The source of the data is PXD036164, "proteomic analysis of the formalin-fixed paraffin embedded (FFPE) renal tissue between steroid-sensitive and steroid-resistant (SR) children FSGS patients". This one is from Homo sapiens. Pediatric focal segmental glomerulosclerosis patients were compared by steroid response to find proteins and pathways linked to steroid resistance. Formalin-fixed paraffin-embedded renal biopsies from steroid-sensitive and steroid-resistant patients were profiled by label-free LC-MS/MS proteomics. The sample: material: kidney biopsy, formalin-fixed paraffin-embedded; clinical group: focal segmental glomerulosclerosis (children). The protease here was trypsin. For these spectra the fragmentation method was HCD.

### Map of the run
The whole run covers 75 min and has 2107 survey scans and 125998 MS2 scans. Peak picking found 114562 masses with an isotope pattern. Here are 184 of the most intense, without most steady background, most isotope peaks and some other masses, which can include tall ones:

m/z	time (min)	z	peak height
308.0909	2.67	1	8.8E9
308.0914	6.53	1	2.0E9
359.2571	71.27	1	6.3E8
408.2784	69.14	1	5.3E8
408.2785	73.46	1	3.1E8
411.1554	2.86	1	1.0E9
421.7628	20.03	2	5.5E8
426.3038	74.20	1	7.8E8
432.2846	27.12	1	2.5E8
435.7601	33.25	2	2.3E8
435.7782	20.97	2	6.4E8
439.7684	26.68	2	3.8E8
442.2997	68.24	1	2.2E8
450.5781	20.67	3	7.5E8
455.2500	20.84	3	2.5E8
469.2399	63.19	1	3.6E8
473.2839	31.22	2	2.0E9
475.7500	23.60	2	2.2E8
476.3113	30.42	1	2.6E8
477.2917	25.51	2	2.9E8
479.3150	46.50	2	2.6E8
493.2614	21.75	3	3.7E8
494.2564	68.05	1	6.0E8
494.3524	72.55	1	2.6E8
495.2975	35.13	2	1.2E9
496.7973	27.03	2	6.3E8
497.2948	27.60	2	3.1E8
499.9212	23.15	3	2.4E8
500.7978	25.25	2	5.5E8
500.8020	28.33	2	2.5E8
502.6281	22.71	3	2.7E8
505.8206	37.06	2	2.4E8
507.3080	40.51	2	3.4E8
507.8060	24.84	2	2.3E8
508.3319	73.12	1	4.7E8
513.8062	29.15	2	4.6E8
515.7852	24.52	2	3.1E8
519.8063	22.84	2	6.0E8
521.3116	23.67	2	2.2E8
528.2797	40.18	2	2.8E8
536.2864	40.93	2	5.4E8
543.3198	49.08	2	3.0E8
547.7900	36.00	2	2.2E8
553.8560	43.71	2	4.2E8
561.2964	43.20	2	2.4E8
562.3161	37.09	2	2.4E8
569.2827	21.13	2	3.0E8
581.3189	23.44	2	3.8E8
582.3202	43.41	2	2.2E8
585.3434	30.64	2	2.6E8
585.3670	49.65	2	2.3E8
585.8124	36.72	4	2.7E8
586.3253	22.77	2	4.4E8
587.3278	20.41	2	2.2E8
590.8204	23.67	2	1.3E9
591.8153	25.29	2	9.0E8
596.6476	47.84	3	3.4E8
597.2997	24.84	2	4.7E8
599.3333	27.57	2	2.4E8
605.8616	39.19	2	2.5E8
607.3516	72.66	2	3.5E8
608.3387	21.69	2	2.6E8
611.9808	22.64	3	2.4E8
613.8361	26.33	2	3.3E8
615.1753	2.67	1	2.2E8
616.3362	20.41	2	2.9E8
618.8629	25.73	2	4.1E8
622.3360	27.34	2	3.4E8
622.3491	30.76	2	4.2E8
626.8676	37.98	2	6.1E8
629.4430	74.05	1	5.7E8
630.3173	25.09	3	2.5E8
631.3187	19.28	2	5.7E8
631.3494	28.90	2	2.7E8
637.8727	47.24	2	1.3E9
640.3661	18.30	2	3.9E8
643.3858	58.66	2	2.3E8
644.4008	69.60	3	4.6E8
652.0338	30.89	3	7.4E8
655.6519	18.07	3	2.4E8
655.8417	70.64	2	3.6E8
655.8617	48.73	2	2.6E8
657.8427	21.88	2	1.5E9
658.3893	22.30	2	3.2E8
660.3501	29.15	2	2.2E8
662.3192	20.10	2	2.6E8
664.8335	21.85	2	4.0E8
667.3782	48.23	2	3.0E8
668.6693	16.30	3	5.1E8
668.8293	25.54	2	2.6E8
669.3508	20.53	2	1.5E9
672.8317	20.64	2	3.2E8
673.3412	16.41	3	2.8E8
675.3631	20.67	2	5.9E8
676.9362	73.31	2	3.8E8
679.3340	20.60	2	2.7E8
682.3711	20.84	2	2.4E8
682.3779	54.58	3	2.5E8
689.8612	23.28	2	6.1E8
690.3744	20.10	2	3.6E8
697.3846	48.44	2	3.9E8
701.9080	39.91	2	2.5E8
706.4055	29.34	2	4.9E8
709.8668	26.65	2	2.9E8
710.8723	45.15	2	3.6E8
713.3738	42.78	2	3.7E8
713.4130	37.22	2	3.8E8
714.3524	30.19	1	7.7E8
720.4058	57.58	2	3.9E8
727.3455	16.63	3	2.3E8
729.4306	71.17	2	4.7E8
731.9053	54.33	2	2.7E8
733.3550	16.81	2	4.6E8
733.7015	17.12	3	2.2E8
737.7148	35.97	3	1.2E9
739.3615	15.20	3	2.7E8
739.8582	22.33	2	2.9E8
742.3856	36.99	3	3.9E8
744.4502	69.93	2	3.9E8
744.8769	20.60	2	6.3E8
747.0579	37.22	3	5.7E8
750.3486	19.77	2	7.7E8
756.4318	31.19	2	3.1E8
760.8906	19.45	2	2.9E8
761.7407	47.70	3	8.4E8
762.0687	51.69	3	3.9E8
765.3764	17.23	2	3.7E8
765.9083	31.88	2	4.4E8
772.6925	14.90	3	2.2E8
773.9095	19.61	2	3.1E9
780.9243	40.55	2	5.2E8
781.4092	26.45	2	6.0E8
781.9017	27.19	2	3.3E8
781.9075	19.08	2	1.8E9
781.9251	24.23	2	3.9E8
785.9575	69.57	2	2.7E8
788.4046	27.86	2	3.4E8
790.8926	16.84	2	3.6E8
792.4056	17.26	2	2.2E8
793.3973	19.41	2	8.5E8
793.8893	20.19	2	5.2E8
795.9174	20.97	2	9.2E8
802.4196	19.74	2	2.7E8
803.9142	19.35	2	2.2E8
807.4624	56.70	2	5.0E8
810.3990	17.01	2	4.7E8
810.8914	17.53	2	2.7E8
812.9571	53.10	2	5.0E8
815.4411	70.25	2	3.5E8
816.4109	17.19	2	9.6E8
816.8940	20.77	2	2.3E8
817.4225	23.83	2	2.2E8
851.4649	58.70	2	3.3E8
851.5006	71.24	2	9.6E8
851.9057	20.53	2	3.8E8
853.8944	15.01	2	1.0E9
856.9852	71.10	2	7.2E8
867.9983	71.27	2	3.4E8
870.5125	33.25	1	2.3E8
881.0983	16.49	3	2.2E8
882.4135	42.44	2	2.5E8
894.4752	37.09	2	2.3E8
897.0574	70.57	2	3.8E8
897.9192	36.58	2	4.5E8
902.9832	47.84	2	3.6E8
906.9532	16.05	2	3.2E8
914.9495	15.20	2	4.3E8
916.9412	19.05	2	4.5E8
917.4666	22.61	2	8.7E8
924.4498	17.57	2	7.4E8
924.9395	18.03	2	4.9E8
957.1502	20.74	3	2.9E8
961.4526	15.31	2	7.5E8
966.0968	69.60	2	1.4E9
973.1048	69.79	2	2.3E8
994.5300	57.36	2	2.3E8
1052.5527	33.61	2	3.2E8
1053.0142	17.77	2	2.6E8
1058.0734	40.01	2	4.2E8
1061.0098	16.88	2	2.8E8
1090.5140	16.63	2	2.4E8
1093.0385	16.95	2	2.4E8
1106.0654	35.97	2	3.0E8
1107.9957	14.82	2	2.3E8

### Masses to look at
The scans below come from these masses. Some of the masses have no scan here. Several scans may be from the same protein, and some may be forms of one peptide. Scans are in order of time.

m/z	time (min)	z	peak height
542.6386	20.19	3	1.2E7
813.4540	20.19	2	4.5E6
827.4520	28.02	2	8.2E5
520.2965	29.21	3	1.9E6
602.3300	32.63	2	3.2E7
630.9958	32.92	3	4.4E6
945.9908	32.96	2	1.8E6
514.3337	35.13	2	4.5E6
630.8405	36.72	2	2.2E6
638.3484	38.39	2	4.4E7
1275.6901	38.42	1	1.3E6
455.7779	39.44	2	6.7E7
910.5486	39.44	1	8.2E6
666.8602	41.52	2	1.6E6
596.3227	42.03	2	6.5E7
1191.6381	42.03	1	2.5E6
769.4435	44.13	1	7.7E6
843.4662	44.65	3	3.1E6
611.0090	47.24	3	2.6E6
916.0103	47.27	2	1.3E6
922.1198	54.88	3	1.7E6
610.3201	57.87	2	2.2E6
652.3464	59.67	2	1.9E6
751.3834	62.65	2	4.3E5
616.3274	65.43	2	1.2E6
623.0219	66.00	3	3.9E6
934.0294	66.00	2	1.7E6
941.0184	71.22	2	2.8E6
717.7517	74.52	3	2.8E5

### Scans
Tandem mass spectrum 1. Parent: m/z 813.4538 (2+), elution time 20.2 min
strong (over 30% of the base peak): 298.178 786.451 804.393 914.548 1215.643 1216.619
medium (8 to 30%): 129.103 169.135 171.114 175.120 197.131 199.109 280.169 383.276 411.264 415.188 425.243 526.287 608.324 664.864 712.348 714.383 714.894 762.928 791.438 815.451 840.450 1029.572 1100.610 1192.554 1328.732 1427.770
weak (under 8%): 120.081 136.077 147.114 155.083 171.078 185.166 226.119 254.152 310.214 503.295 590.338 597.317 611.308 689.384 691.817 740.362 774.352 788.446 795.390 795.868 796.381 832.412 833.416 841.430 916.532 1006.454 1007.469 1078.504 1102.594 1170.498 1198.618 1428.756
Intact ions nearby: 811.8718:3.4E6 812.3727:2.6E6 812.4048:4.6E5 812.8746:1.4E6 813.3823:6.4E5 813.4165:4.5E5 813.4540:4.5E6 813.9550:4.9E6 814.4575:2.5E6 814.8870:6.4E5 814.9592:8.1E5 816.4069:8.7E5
Candidates: {"TPVIDADKPVSSQLR": "secure, 99%"}
Peaks accounted for:
- int(PV-CO), 169.135
- a2, 171.114
- y1, 175.120
- int(PV), 197.131
- b2, 199.109
- b3-H2O, 280.169
- b3, 298.178
- int(PVI), 310.214
- b4, 411.264
- int(IDAD), 415.188
- int(PVID), 425.243
- y4, 503.295
- b5, 526.287
- b6, 597.317
- y11++, 608.324
- int(PVIDAD), 611.308
- y12++, 664.864
- y6, 689.384
- b7, 712.348
- y14++, 762.928
- y7, 786.451
- b8, 840.450
- y8, 914.548
- y9, 1029.572
- y10, 1100.610
- y11-NH3, 1198.618
- y11, 1215.643
- y12, 1328.732
- y13, 1427.770

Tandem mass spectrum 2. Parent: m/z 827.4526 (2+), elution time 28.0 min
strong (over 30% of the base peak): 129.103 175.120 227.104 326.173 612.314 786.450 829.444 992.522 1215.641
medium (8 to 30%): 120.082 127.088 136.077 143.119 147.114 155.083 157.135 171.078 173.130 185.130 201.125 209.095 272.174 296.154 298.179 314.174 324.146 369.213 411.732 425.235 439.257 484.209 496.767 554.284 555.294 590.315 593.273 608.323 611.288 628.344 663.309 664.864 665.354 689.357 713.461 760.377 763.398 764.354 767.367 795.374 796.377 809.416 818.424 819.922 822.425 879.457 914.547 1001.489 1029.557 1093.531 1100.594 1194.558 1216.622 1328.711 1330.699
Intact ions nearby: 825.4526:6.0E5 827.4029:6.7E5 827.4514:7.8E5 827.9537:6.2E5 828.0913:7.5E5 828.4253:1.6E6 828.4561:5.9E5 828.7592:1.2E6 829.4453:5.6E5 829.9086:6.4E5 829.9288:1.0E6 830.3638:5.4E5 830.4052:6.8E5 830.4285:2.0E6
Relative to scan 1, this peptide measures about 28.00 Da heavier. Recurring here: that scan's y1, y7, y8, y11, y11++, y12 and y12++. Moved by the same mass: scan 1's b2 to 227.104, b3 to 326.173, b4 to 439.257, b5 to 554.284.
Candidates: {"[Formyl]-TPVIDADKPVSSQLR": "probable, 85%", "something else": "outside chance, 15%"}
Peaks accounted for:
- y1, 175.120
- b2-H2O, 209.095
- b2, 227.104
- a3, 298.179
- b3, 326.173
- b4, 439.257
- b5, 554.284
- y11++, 608.323
- y12++, 664.864
- y7, 786.450
- y8, 914.547
- y11, 1215.641
- y12, 1328.711

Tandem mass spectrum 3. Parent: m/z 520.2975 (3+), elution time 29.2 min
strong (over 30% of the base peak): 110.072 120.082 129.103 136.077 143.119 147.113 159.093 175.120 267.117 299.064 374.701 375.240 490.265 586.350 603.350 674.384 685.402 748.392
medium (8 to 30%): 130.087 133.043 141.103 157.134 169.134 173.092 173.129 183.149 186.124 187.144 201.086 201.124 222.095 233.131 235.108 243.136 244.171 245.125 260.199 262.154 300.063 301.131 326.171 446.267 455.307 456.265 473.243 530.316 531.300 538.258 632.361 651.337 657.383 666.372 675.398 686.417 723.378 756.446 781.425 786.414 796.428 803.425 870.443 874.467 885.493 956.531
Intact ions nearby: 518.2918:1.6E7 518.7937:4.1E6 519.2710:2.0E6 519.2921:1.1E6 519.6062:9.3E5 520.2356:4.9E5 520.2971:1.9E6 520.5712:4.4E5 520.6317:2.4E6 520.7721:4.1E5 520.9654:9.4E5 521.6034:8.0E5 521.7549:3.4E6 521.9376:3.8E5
Candidates: {"VNK[Methyl]VMVAEALDISR": "favoured, 75%", "something else": "outside chance, 25%"}
Peaks accounted for:
- y1, 175.120
- a2, 186.124
- y2-NH3, 245.125
- y2, 262.154
- y3, 375.240
- b4, 455.307
- y4-NH3, 473.243
- y4, 490.265
- b5, 586.350
- y5, 603.350
- y6, 674.384
- b6, 685.402
- b7, 756.446
- y7-NH3, 786.414
- y7, 803.425
- y8, 874.467
- b8, 885.493
- b9, 956.531

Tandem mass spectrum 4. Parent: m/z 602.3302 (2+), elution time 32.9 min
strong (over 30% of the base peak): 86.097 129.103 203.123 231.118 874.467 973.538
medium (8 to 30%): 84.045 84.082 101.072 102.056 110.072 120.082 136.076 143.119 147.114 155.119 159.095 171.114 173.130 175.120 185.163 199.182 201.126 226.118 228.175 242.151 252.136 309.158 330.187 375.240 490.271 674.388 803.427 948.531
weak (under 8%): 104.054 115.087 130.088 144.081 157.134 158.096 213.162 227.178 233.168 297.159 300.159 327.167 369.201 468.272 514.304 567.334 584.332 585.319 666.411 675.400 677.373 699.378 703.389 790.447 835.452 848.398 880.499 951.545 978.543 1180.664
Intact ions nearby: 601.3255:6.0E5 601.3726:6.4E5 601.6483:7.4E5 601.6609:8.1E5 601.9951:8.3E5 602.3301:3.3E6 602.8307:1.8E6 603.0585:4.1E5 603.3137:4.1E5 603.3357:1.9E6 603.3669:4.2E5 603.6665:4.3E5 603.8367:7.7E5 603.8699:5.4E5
Candidates: {"VMVAEALDISR": "secure, 99%"}
Peaks accounted for:
- imm(E-H2O), 84.045
- imm(L/I), 86.097
- imm(E), 102.056
- imm(M), 104.054
- int(VA-CO), 143.119
- y1-NH3, 158.096
- int(VA), 171.114
- int(IS-CO), 173.130
- y1, 175.120
- int(IS), 201.126
- a2, 203.123
- b2, 231.118
- int(VAE), 300.159
- b3, 330.187
- y3, 375.240
- y6, 674.388
- y7, 803.427
- y8, 874.467
- y9, 973.538

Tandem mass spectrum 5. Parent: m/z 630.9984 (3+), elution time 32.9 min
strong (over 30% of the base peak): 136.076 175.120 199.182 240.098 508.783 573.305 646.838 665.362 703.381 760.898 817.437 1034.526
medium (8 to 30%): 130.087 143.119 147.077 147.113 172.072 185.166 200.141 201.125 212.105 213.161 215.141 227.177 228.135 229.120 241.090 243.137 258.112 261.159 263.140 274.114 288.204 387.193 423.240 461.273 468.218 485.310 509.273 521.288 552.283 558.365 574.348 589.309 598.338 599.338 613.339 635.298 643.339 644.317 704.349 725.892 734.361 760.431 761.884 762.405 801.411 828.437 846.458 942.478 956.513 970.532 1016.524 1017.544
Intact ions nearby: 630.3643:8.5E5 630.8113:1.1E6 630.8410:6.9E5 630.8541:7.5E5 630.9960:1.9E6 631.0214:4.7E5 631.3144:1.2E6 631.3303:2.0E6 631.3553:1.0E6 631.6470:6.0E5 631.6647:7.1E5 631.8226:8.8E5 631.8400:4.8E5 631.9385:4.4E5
Candidates: {"EQIDIFEGIK[Methyl]DSQAQR": "probable, 85%", "something else": "outside chance, 15%"}
Peaks accounted for:
- y1, 175.120
- b2-H2O, 240.098
- b2, 258.112
- b4-H2O, 468.218
- y9++, 508.783
- y10++, 573.305
- y5, 589.309
- y11++, 646.838
- y12++, 703.381
- y6, 704.349
- y13++, 760.898
- y14++, 817.437
- y7-H2O, 828.437
- y7, 846.458

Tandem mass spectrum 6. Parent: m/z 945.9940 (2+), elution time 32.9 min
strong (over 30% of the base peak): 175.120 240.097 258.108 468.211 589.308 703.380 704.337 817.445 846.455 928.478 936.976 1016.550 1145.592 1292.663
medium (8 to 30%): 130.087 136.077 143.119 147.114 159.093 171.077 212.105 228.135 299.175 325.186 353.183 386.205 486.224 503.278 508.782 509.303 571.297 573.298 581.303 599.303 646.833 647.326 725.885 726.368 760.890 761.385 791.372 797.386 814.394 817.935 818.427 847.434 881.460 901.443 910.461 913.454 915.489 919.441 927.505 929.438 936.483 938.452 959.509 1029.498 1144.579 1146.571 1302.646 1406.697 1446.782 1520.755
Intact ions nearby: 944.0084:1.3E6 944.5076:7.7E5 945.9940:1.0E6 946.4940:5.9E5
Same neutral mass as scan 5, at another charge and at about the same time. Shared peaks include scan 5's y6, y7, y9++, y10++, y11++, y12++, y13++ and y14++.
Candidates: {"EQIDIFEGIK[Methyl]DSQAQR": "probable, 90%"}
Peaks accounted for:
- y1, 175.120
- b2-H2O, 240.097
- b2, 258.108
- b3-H2O, 353.183
- b4-H2O, 468.211
- b4, 486.224
- y9++, 508.782
- y5-H2O, 571.297
- y10++, 573.298
- b5-H2O, 581.303
- y5, 589.308
- b5, 599.303
- y11++, 646.833
- y12++, 703.380
- y6, 704.337
- y13++, 760.890
- y14++, 817.445
- y7, 846.455
- y15++, 881.460
- parent-H2O++, 936.976
- y8, 959.509
- y9, 1016.550
- y10, 1145.592
- y11, 1292.663
- b11, 1302.646
- y13, 1520.755

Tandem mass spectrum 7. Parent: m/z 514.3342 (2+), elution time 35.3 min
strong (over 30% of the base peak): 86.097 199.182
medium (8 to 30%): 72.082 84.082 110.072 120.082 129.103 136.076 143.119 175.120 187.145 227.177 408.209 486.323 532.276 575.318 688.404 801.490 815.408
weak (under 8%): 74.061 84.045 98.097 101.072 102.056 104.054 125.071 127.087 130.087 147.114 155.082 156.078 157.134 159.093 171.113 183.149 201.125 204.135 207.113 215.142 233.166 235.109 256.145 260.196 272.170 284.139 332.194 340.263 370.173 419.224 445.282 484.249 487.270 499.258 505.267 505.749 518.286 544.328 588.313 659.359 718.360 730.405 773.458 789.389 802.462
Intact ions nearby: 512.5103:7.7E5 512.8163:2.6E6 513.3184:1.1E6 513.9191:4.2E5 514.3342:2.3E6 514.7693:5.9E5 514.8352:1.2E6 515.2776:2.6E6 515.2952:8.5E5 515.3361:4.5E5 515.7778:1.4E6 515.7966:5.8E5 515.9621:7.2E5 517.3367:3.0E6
Candidates: {"LLLIGVSGAGK": "secure, 99%"}
Peaks accounted for:
- imm(V), 72.082
- imm(K-NH3), 84.082
- imm(L/I), 86.097
- y1-H2O, 129.103
- y1-NH3, 130.087
- int(IG-CO), 143.119
- y1, 147.114
- int(IG), 171.113
- a2, 199.182
- y2, 204.135
- b2, 227.177
- y4, 332.194
- b3, 340.263
- y5, 419.224
- y7, 575.318
- y8, 688.404
- y9, 801.490

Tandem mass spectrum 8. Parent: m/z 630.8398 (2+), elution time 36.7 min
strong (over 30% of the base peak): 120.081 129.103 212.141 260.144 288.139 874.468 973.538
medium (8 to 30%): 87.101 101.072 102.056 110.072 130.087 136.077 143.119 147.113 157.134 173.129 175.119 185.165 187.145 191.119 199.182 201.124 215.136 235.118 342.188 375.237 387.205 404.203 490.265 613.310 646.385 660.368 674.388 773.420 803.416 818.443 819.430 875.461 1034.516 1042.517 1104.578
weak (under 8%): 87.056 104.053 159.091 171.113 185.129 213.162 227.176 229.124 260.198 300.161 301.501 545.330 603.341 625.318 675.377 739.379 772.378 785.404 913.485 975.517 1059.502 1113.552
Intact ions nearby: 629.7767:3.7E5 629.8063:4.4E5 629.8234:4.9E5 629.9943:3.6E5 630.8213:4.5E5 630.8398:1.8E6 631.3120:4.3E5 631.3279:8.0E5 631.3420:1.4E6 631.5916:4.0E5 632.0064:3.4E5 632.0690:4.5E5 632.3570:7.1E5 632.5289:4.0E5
Compared with scan 4, the neutral mass is about 57.02 Da heavier. The peaks in common include scan 4's y1, y3, y6, y8 and y9. Moved by the same mass: that scan's b2 to 288.139, b3 to 387.205.
Candidates: {"[Carbamidomethyl]-VMVAEALDISR": "favoured, 80%", "something else": "outside chance, 20%"}
Peaks accounted for:
- imm(E), 102.056
- imm(M), 104.053
- a1, 129.103
- int(VA-CO), 143.119
- int(AL-CO), 157.134
- int(VA), 171.113
- int(IS-CO), 173.129
- y1, 175.119
- int(AL), 185.129
- int(IS), 201.124
- a2, 260.144
- b2, 288.139
- y3, 375.237
- b3, 387.205
- y4, 490.265
- y6, 674.388
- y8, 874.468
- y9, 973.538
- y10, 1104.578

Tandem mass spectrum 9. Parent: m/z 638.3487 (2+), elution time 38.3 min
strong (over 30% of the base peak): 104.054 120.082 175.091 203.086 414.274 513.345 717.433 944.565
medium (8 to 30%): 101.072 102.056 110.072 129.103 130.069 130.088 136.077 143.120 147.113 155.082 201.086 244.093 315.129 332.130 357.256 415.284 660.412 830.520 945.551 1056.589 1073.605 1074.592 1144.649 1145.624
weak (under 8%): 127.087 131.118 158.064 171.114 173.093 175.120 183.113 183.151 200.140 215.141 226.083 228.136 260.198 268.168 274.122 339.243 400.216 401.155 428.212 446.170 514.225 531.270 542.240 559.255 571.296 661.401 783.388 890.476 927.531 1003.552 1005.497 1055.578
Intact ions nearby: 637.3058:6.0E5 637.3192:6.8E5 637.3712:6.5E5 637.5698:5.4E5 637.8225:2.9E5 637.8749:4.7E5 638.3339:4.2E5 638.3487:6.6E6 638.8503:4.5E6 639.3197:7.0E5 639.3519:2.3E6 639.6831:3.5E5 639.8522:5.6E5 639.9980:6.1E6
Candidates: {"MAENLGFVGPLK": "secure, 99%"}
Peaks accounted for:
- imm(E), 102.056
- imm(M), 104.054
- imm(F), 120.082
- int(GP-CO), 127.087
- y1-H2O, 129.103
- y1-NH3, 130.088
- int(LG-CO), 143.120
- y1, 147.113
- int(GP), 155.082
- int(LG), 171.114
- a2, 175.091
- int(NL-CO), 200.140
- b2, 203.086
- int(EN-H2O), 226.083
- int(NL), 228.136
- int(EN), 244.093
- y2, 260.198
- int(GPL), 268.168
- b3, 332.130
- y3-H2O, 339.243
- y3, 357.256
- y4, 414.274
- b4, 446.170
- y5, 513.345
- b5, 559.255
- y6, 660.412
- y7, 717.433
- y8, 830.520
- y9-NH3, 927.531
- y9, 944.565
- y10-NH3, 1056.589
- y10, 1073.605
- y11, 1144.649

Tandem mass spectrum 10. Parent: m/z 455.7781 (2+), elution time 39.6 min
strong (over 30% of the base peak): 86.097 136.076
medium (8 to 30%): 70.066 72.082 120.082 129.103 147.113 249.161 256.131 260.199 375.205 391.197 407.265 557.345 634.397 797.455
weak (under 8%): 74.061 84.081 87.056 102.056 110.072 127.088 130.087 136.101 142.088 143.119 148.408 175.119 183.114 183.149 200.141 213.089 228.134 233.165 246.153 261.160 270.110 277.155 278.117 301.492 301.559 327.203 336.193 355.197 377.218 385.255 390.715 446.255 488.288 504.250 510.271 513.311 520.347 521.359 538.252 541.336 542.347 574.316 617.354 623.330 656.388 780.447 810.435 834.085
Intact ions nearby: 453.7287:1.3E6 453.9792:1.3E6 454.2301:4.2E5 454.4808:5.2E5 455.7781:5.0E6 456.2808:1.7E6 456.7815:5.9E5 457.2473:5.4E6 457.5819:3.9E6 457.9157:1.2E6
Candidates: {"LYNLFLK": "secure, 99%"}
Peaks accounted for:
- imm(K-NH3), 84.081
- imm(L/I), 86.097
- imm(N), 87.056
- imm(F), 120.082
- y1-H2O, 129.103
- y1-NH3, 130.087
- imm(Y), 136.076
- y1, 147.113
- int(NL-CO), 200.141
- int(NL), 228.134
- int(LF-CO), 233.165
- a2, 249.161
- y2, 260.199
- int(LF), 261.160
- b2, 277.155
- int(NLF), 375.205
- y6-NH3++, 390.715
- b3, 391.197
- y3, 407.265
- int(NLFL), 488.288
- y4, 520.347
- y5, 634.397
- y6, 797.455

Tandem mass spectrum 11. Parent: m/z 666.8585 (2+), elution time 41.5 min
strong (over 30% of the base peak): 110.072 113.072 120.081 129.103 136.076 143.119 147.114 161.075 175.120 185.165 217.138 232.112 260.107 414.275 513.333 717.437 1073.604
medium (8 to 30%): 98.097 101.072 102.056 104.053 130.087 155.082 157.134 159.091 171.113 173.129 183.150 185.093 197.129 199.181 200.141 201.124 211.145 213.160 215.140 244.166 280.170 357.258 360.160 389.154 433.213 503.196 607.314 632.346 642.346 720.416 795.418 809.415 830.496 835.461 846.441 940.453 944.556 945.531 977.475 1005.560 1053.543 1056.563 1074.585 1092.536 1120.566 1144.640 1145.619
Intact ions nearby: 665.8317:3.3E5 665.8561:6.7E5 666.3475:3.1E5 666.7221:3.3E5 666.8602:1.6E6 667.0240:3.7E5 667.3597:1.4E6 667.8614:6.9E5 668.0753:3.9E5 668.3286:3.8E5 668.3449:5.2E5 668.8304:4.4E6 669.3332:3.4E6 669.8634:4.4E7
Relative to scan 9, the neutral mass is about 57.02 Da heavier. Shared peaks include that scan's y1, y3, y4, y5, y7, y9, y10 and y11. Shifted by that mass: scan 9's b2 to 260.107, b3 to 389.154, b4 to 503.196.
Candidates: {"[Carbamidomethyl]-MAENLGFVGPLK": "favoured, 65%", "M[Carbamidomethyl]AENLGFVGPLK": "outside chance, 25%"}
Peaks accounted for, assuming the first:
- imm(E), 102.056
- imm(M), 104.053
- imm(F), 120.081
- y1-H2O, 129.103
- y1-NH3, 130.087
- int(LG-CO), 143.119
- y1, 147.114
- int(GP), 155.082
- a1, 161.075
- int(LG), 171.113
- int(PL-CO), 183.150
- int(PL), 211.145
- a2, 232.112
- b2, 260.107
- y3, 357.258
- b3, 389.154
- y4, 414.275
- b4, 503.196
- y5, 513.333
- y7, 717.437
- y9, 944.556
- y10-NH3, 1056.563
- y10, 1073.604
- y11, 1144.640

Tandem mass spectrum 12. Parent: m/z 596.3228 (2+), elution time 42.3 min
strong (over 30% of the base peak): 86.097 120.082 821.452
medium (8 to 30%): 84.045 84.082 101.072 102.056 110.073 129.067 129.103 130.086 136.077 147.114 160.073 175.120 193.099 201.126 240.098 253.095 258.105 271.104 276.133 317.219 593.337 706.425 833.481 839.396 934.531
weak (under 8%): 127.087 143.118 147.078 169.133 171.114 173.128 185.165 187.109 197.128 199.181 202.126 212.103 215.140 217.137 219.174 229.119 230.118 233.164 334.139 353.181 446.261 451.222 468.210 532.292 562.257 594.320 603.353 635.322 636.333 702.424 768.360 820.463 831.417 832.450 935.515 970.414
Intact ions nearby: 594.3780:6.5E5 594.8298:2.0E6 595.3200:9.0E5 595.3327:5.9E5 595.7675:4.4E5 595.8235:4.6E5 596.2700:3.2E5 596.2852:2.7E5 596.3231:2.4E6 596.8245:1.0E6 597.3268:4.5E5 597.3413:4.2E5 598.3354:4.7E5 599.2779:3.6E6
Against scan 6, this peptide measures about 699.34 Da lighter. The peaks in common include that scan's b2. Moved by the same mass: scan 6's y7 to 147.114 (y1 here), y10 to 446.261 (y4 here).
Candidates: {"EQIDIFEGIK": "secure, 99%"}
Peaks accounted for:
- imm(E-H2O), 84.045
- imm(K-NH3), 84.082
- imm(L/I), 86.097
- imm(Q), 101.072
- a1, 102.056
- imm(F), 120.082
- y1-H2O, 129.103
- y1-NH3, 130.086
- int(GI-CO), 143.118
- y1, 147.114
- int(GI), 171.114
- int(ID-CO), 201.126
- int(ID), 229.119
- a2, 230.118
- b2-H2O, 240.098
- b2, 258.105
- y3, 317.219
- b3-H2O, 353.181
- y4, 446.261
- b4-H2O, 468.210
- y5, 593.337
- y6, 706.425
- y7, 821.452
- y8, 934.531

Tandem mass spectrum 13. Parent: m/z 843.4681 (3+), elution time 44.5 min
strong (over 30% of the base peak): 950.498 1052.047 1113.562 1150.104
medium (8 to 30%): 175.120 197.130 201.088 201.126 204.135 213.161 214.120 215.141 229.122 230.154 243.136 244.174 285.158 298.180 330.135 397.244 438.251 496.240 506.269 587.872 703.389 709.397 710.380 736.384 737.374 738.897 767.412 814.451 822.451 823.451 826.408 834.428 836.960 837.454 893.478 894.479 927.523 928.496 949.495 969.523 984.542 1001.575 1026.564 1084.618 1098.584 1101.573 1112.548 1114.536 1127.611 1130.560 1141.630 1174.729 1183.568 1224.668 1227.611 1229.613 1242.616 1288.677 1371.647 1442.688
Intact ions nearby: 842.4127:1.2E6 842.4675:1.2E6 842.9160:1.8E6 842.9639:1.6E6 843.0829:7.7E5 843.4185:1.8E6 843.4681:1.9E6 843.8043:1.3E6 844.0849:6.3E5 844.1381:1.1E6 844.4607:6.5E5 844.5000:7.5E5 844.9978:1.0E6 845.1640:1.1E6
Candidates: {"TKPVTGNLRPEEALQALTIYEGK": "probable, 90%"}
Peaks accounted for:
- y2, 204.135
- b2, 230.154
- y4, 496.240
- y6, 710.380
- y7, 823.451
- parent-H2O+++, 837.454
- y8, 894.479
- y19++, 1052.047
- b20++, 1098.584
- y20++, 1101.573
- y21++, 1150.104

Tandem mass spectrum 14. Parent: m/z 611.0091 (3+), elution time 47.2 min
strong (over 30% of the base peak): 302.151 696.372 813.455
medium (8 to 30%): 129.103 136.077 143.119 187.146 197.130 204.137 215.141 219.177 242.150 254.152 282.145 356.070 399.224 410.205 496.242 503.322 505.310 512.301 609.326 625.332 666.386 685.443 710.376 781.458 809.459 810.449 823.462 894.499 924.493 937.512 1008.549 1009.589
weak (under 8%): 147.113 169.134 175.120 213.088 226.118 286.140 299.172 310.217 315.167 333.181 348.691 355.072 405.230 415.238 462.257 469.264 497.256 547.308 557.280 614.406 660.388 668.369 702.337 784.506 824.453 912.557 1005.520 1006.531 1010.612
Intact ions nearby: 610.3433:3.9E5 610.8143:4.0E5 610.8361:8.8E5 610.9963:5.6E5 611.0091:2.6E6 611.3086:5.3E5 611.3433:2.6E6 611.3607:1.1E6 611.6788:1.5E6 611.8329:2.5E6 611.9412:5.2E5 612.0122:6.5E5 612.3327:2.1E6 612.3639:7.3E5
Relative to scan 13, the neutral mass is about 697.38 Da lighter. Recurring here: scan 13's y2, y4, y6, y7 and y8.
Candidates: {"LRPEEALQALTIYEGK": "secure, 99%"}
Peaks accounted for:
- y1-H2O, 129.103
- imm(Y), 136.077
- y1, 147.113
- b3-H2O++, 175.120
- y2, 204.137
- y3-H2O, 315.167
- y3, 333.181
- b6++, 348.691
- b7++, 405.230
- b8++, 469.264
- y4, 496.242
- y5, 609.326
- b5, 625.332
- y12++, 668.369
- b6, 696.372
- y6, 710.376
- a7, 781.458
- b7, 809.459
- y7, 823.462
- y8, 894.499
- b8, 937.512
- y9-NH3, 1005.520
- y9-NH3 M+1, 1006.531
- b9, 1008.549

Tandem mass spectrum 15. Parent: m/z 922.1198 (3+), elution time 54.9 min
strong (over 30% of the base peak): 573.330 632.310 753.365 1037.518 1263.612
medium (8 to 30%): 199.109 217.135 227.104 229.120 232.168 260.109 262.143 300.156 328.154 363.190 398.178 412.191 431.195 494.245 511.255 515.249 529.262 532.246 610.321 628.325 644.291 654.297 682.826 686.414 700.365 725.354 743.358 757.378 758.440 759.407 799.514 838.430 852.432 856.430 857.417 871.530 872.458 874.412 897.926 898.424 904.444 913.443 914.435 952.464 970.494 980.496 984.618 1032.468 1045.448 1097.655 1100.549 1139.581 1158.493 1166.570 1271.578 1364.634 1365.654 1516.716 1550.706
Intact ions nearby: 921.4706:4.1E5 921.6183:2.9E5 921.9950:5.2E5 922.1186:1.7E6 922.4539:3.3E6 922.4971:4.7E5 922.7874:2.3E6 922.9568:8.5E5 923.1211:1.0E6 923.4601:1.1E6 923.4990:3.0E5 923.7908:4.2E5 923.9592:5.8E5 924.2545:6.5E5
Candidates: none found

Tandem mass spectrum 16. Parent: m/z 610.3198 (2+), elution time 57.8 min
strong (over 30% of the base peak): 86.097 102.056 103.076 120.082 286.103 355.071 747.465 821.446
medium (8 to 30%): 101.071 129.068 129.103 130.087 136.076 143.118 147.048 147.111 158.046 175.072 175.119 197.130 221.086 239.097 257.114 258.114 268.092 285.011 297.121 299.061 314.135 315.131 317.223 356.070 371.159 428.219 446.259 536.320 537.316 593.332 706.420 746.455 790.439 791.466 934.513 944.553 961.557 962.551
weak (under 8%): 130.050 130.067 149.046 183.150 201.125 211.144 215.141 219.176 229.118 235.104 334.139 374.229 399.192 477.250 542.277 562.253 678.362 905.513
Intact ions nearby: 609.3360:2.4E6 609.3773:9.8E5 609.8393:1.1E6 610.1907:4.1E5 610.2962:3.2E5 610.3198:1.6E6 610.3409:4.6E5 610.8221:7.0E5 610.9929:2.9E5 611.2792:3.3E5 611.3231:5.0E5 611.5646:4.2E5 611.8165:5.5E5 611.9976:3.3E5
Relative to scan 12, the neutral mass is about 27.99 Da heavier. The peaks in common include that scan's y1, y3, y4, y5, y6, y7 and y8. Moved by the same mass: scan 12's b2 to 286.103.
Candidates: {"[Formyl]-EQIDIFEGIK": "probable, 90%"}
Peaks accounted for:
- imm(L/I), 86.097
- imm(Q), 101.071
- imm(E), 102.056
- imm(F), 120.082
- y1-H2O, 129.103
- a1, 130.050
- y1-NH3, 130.087
- y1, 147.111
- b1, 158.046
- b2-H2O, 268.092
- b2, 286.103
- y3, 317.223
- int(FEG), 334.139
- b3, 399.192
- y4, 446.259
- y5, 593.332
- y6, 706.420
- y7, 821.446
- y8, 934.513

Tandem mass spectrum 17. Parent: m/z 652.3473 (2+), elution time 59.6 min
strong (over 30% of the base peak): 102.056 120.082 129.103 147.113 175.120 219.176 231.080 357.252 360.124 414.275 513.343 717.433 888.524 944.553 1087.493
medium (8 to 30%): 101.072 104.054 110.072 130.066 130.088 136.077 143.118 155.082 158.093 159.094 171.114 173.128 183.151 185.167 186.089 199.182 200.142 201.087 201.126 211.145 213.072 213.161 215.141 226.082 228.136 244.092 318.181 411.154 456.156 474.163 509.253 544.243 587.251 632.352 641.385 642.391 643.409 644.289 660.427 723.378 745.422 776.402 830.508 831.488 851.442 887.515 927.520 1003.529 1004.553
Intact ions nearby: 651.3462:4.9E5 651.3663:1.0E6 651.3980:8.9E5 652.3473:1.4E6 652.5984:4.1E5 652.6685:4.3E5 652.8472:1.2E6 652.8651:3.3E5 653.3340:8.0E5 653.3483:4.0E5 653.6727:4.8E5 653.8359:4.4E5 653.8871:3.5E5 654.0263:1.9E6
Against scan 9, the neutral mass is about 28.00 Da heavier. Shared peaks include that scan's y1, y3, y4, y5, y7, y8 and y9. Shifted by that mass: scan 9's b2 to 231.080, b3 to 360.124, b4 to 474.163, b5 to 587.251.
Candidates: {"[Formyl]-MAENLGFVGPLK": "probable, 85%", "something else": "outside chance, 15%"}
Peaks accounted for:
- imm(E), 102.056
- imm(M), 104.054
- imm(F), 120.082
- y1-H2O, 129.103
- y1-NH3, 130.088
- int(LG-CO), 143.118
- y1, 147.113
- int(GP), 155.082
- int(LG), 171.114
- int(PL-CO), 183.151
- int(AE), 201.087
- int(PL), 211.145
- b2-H2O, 213.072
- int(EN-H2O), 226.082
- int(NL), 228.136
- b2, 231.080
- int(EN), 244.092
- int(LGF), 318.181
- y3, 357.252
- b3, 360.124
- y4, 414.275
- b4-H2O, 456.156
- b4, 474.163
- y5, 513.343
- b5, 587.251
- y7, 717.433
- y8, 830.508
- y9-NH3, 927.520
- y9, 944.553

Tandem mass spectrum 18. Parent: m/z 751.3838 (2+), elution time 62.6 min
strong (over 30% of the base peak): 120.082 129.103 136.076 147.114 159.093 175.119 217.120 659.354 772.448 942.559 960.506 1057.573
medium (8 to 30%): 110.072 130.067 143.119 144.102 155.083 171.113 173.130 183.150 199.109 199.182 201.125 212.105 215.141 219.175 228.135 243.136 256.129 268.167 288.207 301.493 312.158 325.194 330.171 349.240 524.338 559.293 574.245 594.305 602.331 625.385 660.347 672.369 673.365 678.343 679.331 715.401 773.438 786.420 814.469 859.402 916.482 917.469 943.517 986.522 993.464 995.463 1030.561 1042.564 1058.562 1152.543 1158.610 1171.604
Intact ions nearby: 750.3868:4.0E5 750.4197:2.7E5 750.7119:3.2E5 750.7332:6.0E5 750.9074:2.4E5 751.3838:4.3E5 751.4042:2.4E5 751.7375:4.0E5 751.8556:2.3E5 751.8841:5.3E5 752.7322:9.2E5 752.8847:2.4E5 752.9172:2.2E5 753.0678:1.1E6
Candidates: {"[Formyl]-EWTDGLFTHVLR": "favoured, 70%", "EWT[Formyl]DGLFTHVLR": "outside chance, 10%", "something else": "outside chance, 20%"}
Peaks accounted for, assuming the first:
- imm(H), 110.072
- imm(F), 120.082
- imm(W), 159.093
- y1, 175.119
- y2, 288.207
- y4, 524.338
- y5, 625.385
- y6, 772.448
- y8, 942.559
- y9, 1057.573
- y10, 1158.610

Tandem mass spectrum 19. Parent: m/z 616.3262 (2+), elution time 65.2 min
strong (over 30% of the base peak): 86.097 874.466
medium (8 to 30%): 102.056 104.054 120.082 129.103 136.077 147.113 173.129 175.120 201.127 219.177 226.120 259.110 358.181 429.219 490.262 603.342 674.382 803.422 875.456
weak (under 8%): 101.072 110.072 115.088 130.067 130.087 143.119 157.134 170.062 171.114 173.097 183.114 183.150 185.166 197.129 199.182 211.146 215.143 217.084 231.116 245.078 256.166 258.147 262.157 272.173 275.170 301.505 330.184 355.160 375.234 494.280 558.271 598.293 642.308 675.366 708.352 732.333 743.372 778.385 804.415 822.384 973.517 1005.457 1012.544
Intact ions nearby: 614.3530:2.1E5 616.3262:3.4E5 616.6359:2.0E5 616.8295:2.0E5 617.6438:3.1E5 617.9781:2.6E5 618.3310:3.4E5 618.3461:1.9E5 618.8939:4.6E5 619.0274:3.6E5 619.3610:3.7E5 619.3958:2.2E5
Relative to scan 4, the neutral mass is about 27.99 Da heavier. The peaks in common include that scan's y1, y3, y6, y7, y8 and y9. Moved by the same mass: that scan's b2 to 259.110, b3 to 358.181.
Candidates: {"[Formyl]-VMVAEALDISR": "probable, 85%", "something else": "outside chance, 15%"}
Peaks accounted for:
- imm(L/I), 86.097
- imm(E), 102.056
- imm(M), 104.054
- int(VA-CO), 143.119
- int(VA), 171.114
- y1, 175.120
- a2, 231.116
- b2, 259.110
- a3, 330.184
- b3, 358.181
- y3, 375.234
- b4, 429.219
- y4, 490.262
- y5, 603.342
- y6, 674.382
- y7, 803.422
- y8, 874.466
- y9, 973.517

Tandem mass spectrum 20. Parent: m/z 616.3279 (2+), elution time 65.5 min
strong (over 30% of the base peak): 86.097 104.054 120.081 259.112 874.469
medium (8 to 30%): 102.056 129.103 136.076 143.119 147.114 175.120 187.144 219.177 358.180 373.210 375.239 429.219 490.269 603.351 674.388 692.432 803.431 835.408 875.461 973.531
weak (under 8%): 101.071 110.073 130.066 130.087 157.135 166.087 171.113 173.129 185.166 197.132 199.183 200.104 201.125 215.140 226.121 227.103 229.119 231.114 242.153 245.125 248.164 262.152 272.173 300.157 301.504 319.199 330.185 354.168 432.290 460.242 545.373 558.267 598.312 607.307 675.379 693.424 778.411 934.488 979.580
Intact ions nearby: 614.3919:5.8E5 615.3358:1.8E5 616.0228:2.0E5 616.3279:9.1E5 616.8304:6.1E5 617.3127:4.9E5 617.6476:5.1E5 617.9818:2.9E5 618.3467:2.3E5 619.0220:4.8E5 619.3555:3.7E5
Same precursor as scan 19 and at about the same time. The peaks in common include that scan's y1, y3, y4, y5, y6, y7, y8 and y9.
Candidates: {"[Formyl]-VMVAEALDISR": "probable, 90%"}
Peaks accounted for:
- imm(L/I), 86.097
- imm(E), 102.056
- imm(M), 104.054
- int(VA-CO), 143.119
- int(VA), 171.113
- int(IS-CO), 173.129
- y1, 175.120
- int(IS), 201.125
- int(LD), 229.119
- a2, 231.114
- y2-NH3, 245.125
- b2, 259.112
- y2, 262.152
- int(VAE), 300.157
- a3, 330.185
- b3, 358.180
- y3, 375.239
- b4, 429.219
- y4, 490.269
- b5, 558.267
- y5, 603.351
- y6, 674.388
- y7, 803.431
- y8, 874.469
- y9, 973.531

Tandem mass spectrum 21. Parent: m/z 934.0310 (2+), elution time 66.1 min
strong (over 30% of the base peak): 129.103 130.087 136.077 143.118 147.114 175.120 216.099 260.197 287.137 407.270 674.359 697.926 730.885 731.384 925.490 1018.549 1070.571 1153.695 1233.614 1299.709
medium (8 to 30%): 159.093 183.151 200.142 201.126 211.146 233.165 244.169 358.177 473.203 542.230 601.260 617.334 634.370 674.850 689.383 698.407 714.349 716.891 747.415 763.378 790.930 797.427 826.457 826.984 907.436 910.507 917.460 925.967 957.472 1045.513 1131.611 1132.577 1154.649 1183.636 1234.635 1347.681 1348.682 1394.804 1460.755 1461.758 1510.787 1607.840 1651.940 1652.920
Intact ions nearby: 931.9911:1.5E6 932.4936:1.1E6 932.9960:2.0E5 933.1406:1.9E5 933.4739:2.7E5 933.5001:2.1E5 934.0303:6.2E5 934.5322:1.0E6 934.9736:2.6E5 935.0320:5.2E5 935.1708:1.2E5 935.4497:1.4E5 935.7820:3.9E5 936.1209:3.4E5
Relative to scan 10, this peptide measures about 956.51 Da heavier. The peaks in common include that scan's y1, y2 and y3. Shifted by that mass: that scan's b3 to 1347.681 (b12 here).
Candidates: {"SQAADQITK[Methyl]LYNLFLK": "probable, 85%", "something else": "outside chance, 15%"}
Peaks accounted for:
- y1-H2O, 129.103
- y1-NH3, 130.087
- imm(Y), 136.077
- y1, 147.114
- b2, 216.099
- y2, 260.197
- b3, 287.137
- b4, 358.177
- y3, 407.270
- b5, 473.203
- b6, 601.260
- b11++, 617.334
- b12++, 674.359
- y11++, 697.926
- b7, 714.349
- b13++, 730.885
- b13++ M+1, 731.384
- parent-NH3++, 925.490
- b10, 1070.571
- y9, 1153.695
- b12, 1347.681
- b12 M+1, 1348.682
- b13, 1460.755
- b13 M+1, 1461.758
- b14, 1607.840
- y14, 1651.940

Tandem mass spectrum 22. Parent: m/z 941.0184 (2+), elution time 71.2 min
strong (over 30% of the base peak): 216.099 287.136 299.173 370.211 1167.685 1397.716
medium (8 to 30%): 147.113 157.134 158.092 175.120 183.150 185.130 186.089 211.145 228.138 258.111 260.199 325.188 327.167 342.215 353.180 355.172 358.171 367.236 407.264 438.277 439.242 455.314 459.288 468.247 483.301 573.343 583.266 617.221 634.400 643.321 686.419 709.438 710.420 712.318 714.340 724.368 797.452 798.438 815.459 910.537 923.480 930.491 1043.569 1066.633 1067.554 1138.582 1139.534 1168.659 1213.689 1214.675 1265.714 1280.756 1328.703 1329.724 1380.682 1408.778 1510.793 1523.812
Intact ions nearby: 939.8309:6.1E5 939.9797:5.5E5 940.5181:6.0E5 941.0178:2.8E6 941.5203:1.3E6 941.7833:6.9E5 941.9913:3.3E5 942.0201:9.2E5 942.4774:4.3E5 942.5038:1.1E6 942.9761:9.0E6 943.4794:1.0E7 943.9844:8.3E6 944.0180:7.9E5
Against scan 21, this peptide measures about 13.97 Da heavier. Recurring here: scan 21's b2, b3, b4, b7, y1, y2 and y3. Moved by the same mass: that scan's y9 to 1167.685.
Candidates: {"SQAADQITK[Formyl]LYNLFLK": "probable, 90%"}
Peaks accounted for:
- y1, 147.113
- b2, 216.099
- int(AAD), 258.111
- y2, 260.199
- b3, 287.136
- b4, 358.171
- y3, 407.264
- y5, 634.400
- b7, 714.340
- y6, 797.452
- y7, 910.537
- y8, 1066.633
- b10-NH3, 1067.554
- y9, 1167.685
- y10, 1280.756

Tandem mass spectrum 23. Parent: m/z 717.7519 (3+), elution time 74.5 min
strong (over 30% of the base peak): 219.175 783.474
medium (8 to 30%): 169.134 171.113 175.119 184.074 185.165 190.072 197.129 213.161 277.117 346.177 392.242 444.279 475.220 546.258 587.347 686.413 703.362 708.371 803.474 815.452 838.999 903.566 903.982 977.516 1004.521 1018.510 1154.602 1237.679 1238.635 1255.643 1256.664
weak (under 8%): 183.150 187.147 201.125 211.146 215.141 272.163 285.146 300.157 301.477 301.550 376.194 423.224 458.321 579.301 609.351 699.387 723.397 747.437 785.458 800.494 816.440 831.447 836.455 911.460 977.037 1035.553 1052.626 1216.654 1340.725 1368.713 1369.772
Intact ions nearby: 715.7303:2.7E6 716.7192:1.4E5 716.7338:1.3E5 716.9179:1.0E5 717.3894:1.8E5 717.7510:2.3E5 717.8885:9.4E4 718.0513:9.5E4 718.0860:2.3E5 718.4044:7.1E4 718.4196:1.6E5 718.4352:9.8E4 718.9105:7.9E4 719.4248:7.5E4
Candidates: {"[Formyl]-GIFEALRPLETLPVEGLIR": "favoured, 70%", "something else": "outside chance, 30%"}
Peaks accounted for:
- a2, 171.113
- y1, 175.119
- int(EGL), 300.157
- b3, 346.177
- y7++, 392.242
- b4, 475.220
- b5, 546.258
- y5, 587.347
- y6, 686.413
- y7, 783.474
- y14++, 803.474
- b7, 815.452
- y15++, 838.999
- b10, 1154.602
- b11-H2O, 1237.679
- b11-NH3, 1238.635
- b11, 1255.643

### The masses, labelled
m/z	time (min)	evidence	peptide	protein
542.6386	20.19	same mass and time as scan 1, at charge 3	TPVIDADKPVSSQLR	DYNC1H1
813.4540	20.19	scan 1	TPVIDADKPVSSQLR	DYNC1H1
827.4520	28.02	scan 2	[Formyl]-TPVIDADKPVSSQLR	DYNC1H1
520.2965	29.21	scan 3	VNK[Methyl]VMVAEALDISR (uncertain)	SUCLG2, if the peptide is right
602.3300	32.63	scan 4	VMVAEALDISR	SUCLG2
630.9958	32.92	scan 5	EQIDIFEGIK[Methyl]DSQAQR	SUCLG2
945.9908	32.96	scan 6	EQIDIFEGIK[Methyl]DSQAQR	SUCLG2
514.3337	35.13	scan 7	LLLIGVSGAGK	DYNC1H1
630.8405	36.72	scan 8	[Carbamidomethyl]-VMVAEALDISR (uncertain)	SUCLG2, if the peptide is right
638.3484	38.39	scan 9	MAENLGFVGPLK	SUCLG2
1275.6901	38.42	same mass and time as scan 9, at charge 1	MAENLGFVGPLK	SUCLG2
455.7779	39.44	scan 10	LYNLFLK	SUCLG2
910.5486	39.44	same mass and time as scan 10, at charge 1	LYNLFLK	SUCLG2
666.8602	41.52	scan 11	[Carbamidomethyl]-MAENLGFVGPLK (site uncertain)	SUCLG2
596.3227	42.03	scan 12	EQIDIFEGIK	SUCLG2
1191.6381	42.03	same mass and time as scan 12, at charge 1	EQIDIFEGIK	SUCLG2
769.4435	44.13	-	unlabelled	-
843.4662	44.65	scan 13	TKPVTGNLRPEEALQALTIYEGK	DYNC1H1
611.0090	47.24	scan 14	LRPEEALQALTIYEGK	DYNC1H1
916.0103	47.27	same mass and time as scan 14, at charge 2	LRPEEALQALTIYEGK	DYNC1H1
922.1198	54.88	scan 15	unlabelled	-
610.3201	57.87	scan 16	[Formyl]-EQIDIFEGIK	SUCLG2
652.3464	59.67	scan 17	[Formyl]-MAENLGFVGPLK	SUCLG2
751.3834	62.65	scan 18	[Formyl]-EWTDGLFTHVLR (uncertain)	DYNC1H1, if the peptide is right
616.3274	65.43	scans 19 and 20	[Formyl]-VMVAEALDISR	SUCLG2
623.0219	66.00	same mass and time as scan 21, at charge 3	SQAADQITK[Methyl]LYNLFLK	SUCLG2
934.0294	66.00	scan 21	SQAADQITK[Methyl]LYNLFLK	SUCLG2
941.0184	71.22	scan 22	SQAADQITK[Formyl]LYNLFLK	SUCLG2
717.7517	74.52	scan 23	[Formyl]-GIFEALRPLETLPVEGLIR (uncertain)	DYNC1H1, if the peptide is right

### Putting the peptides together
- Scans 1, 2, 7, 13 and 14: 4 peptides of Cytoplasmic dynein 1 heavy chain 1 (DYNC1H1, Q14204). These scans cover residues 122-136, 1264-1286 and 2933-2943 of its 4646 residues. Scans 18 and 23 may belong here too.
- Scans 4, 5, 6, 9, 10, 11, 12, 16, 17, 19, 20, 21 and 22: 6 peptides of Succinate--CoA ligase [GDP-forming] subunit beta, mitochondrial (SUCLG2, Q96I99). These scans cover residues 140-150 and 191-234 of its 432 residues. Scans 3 and 8 may belong here too.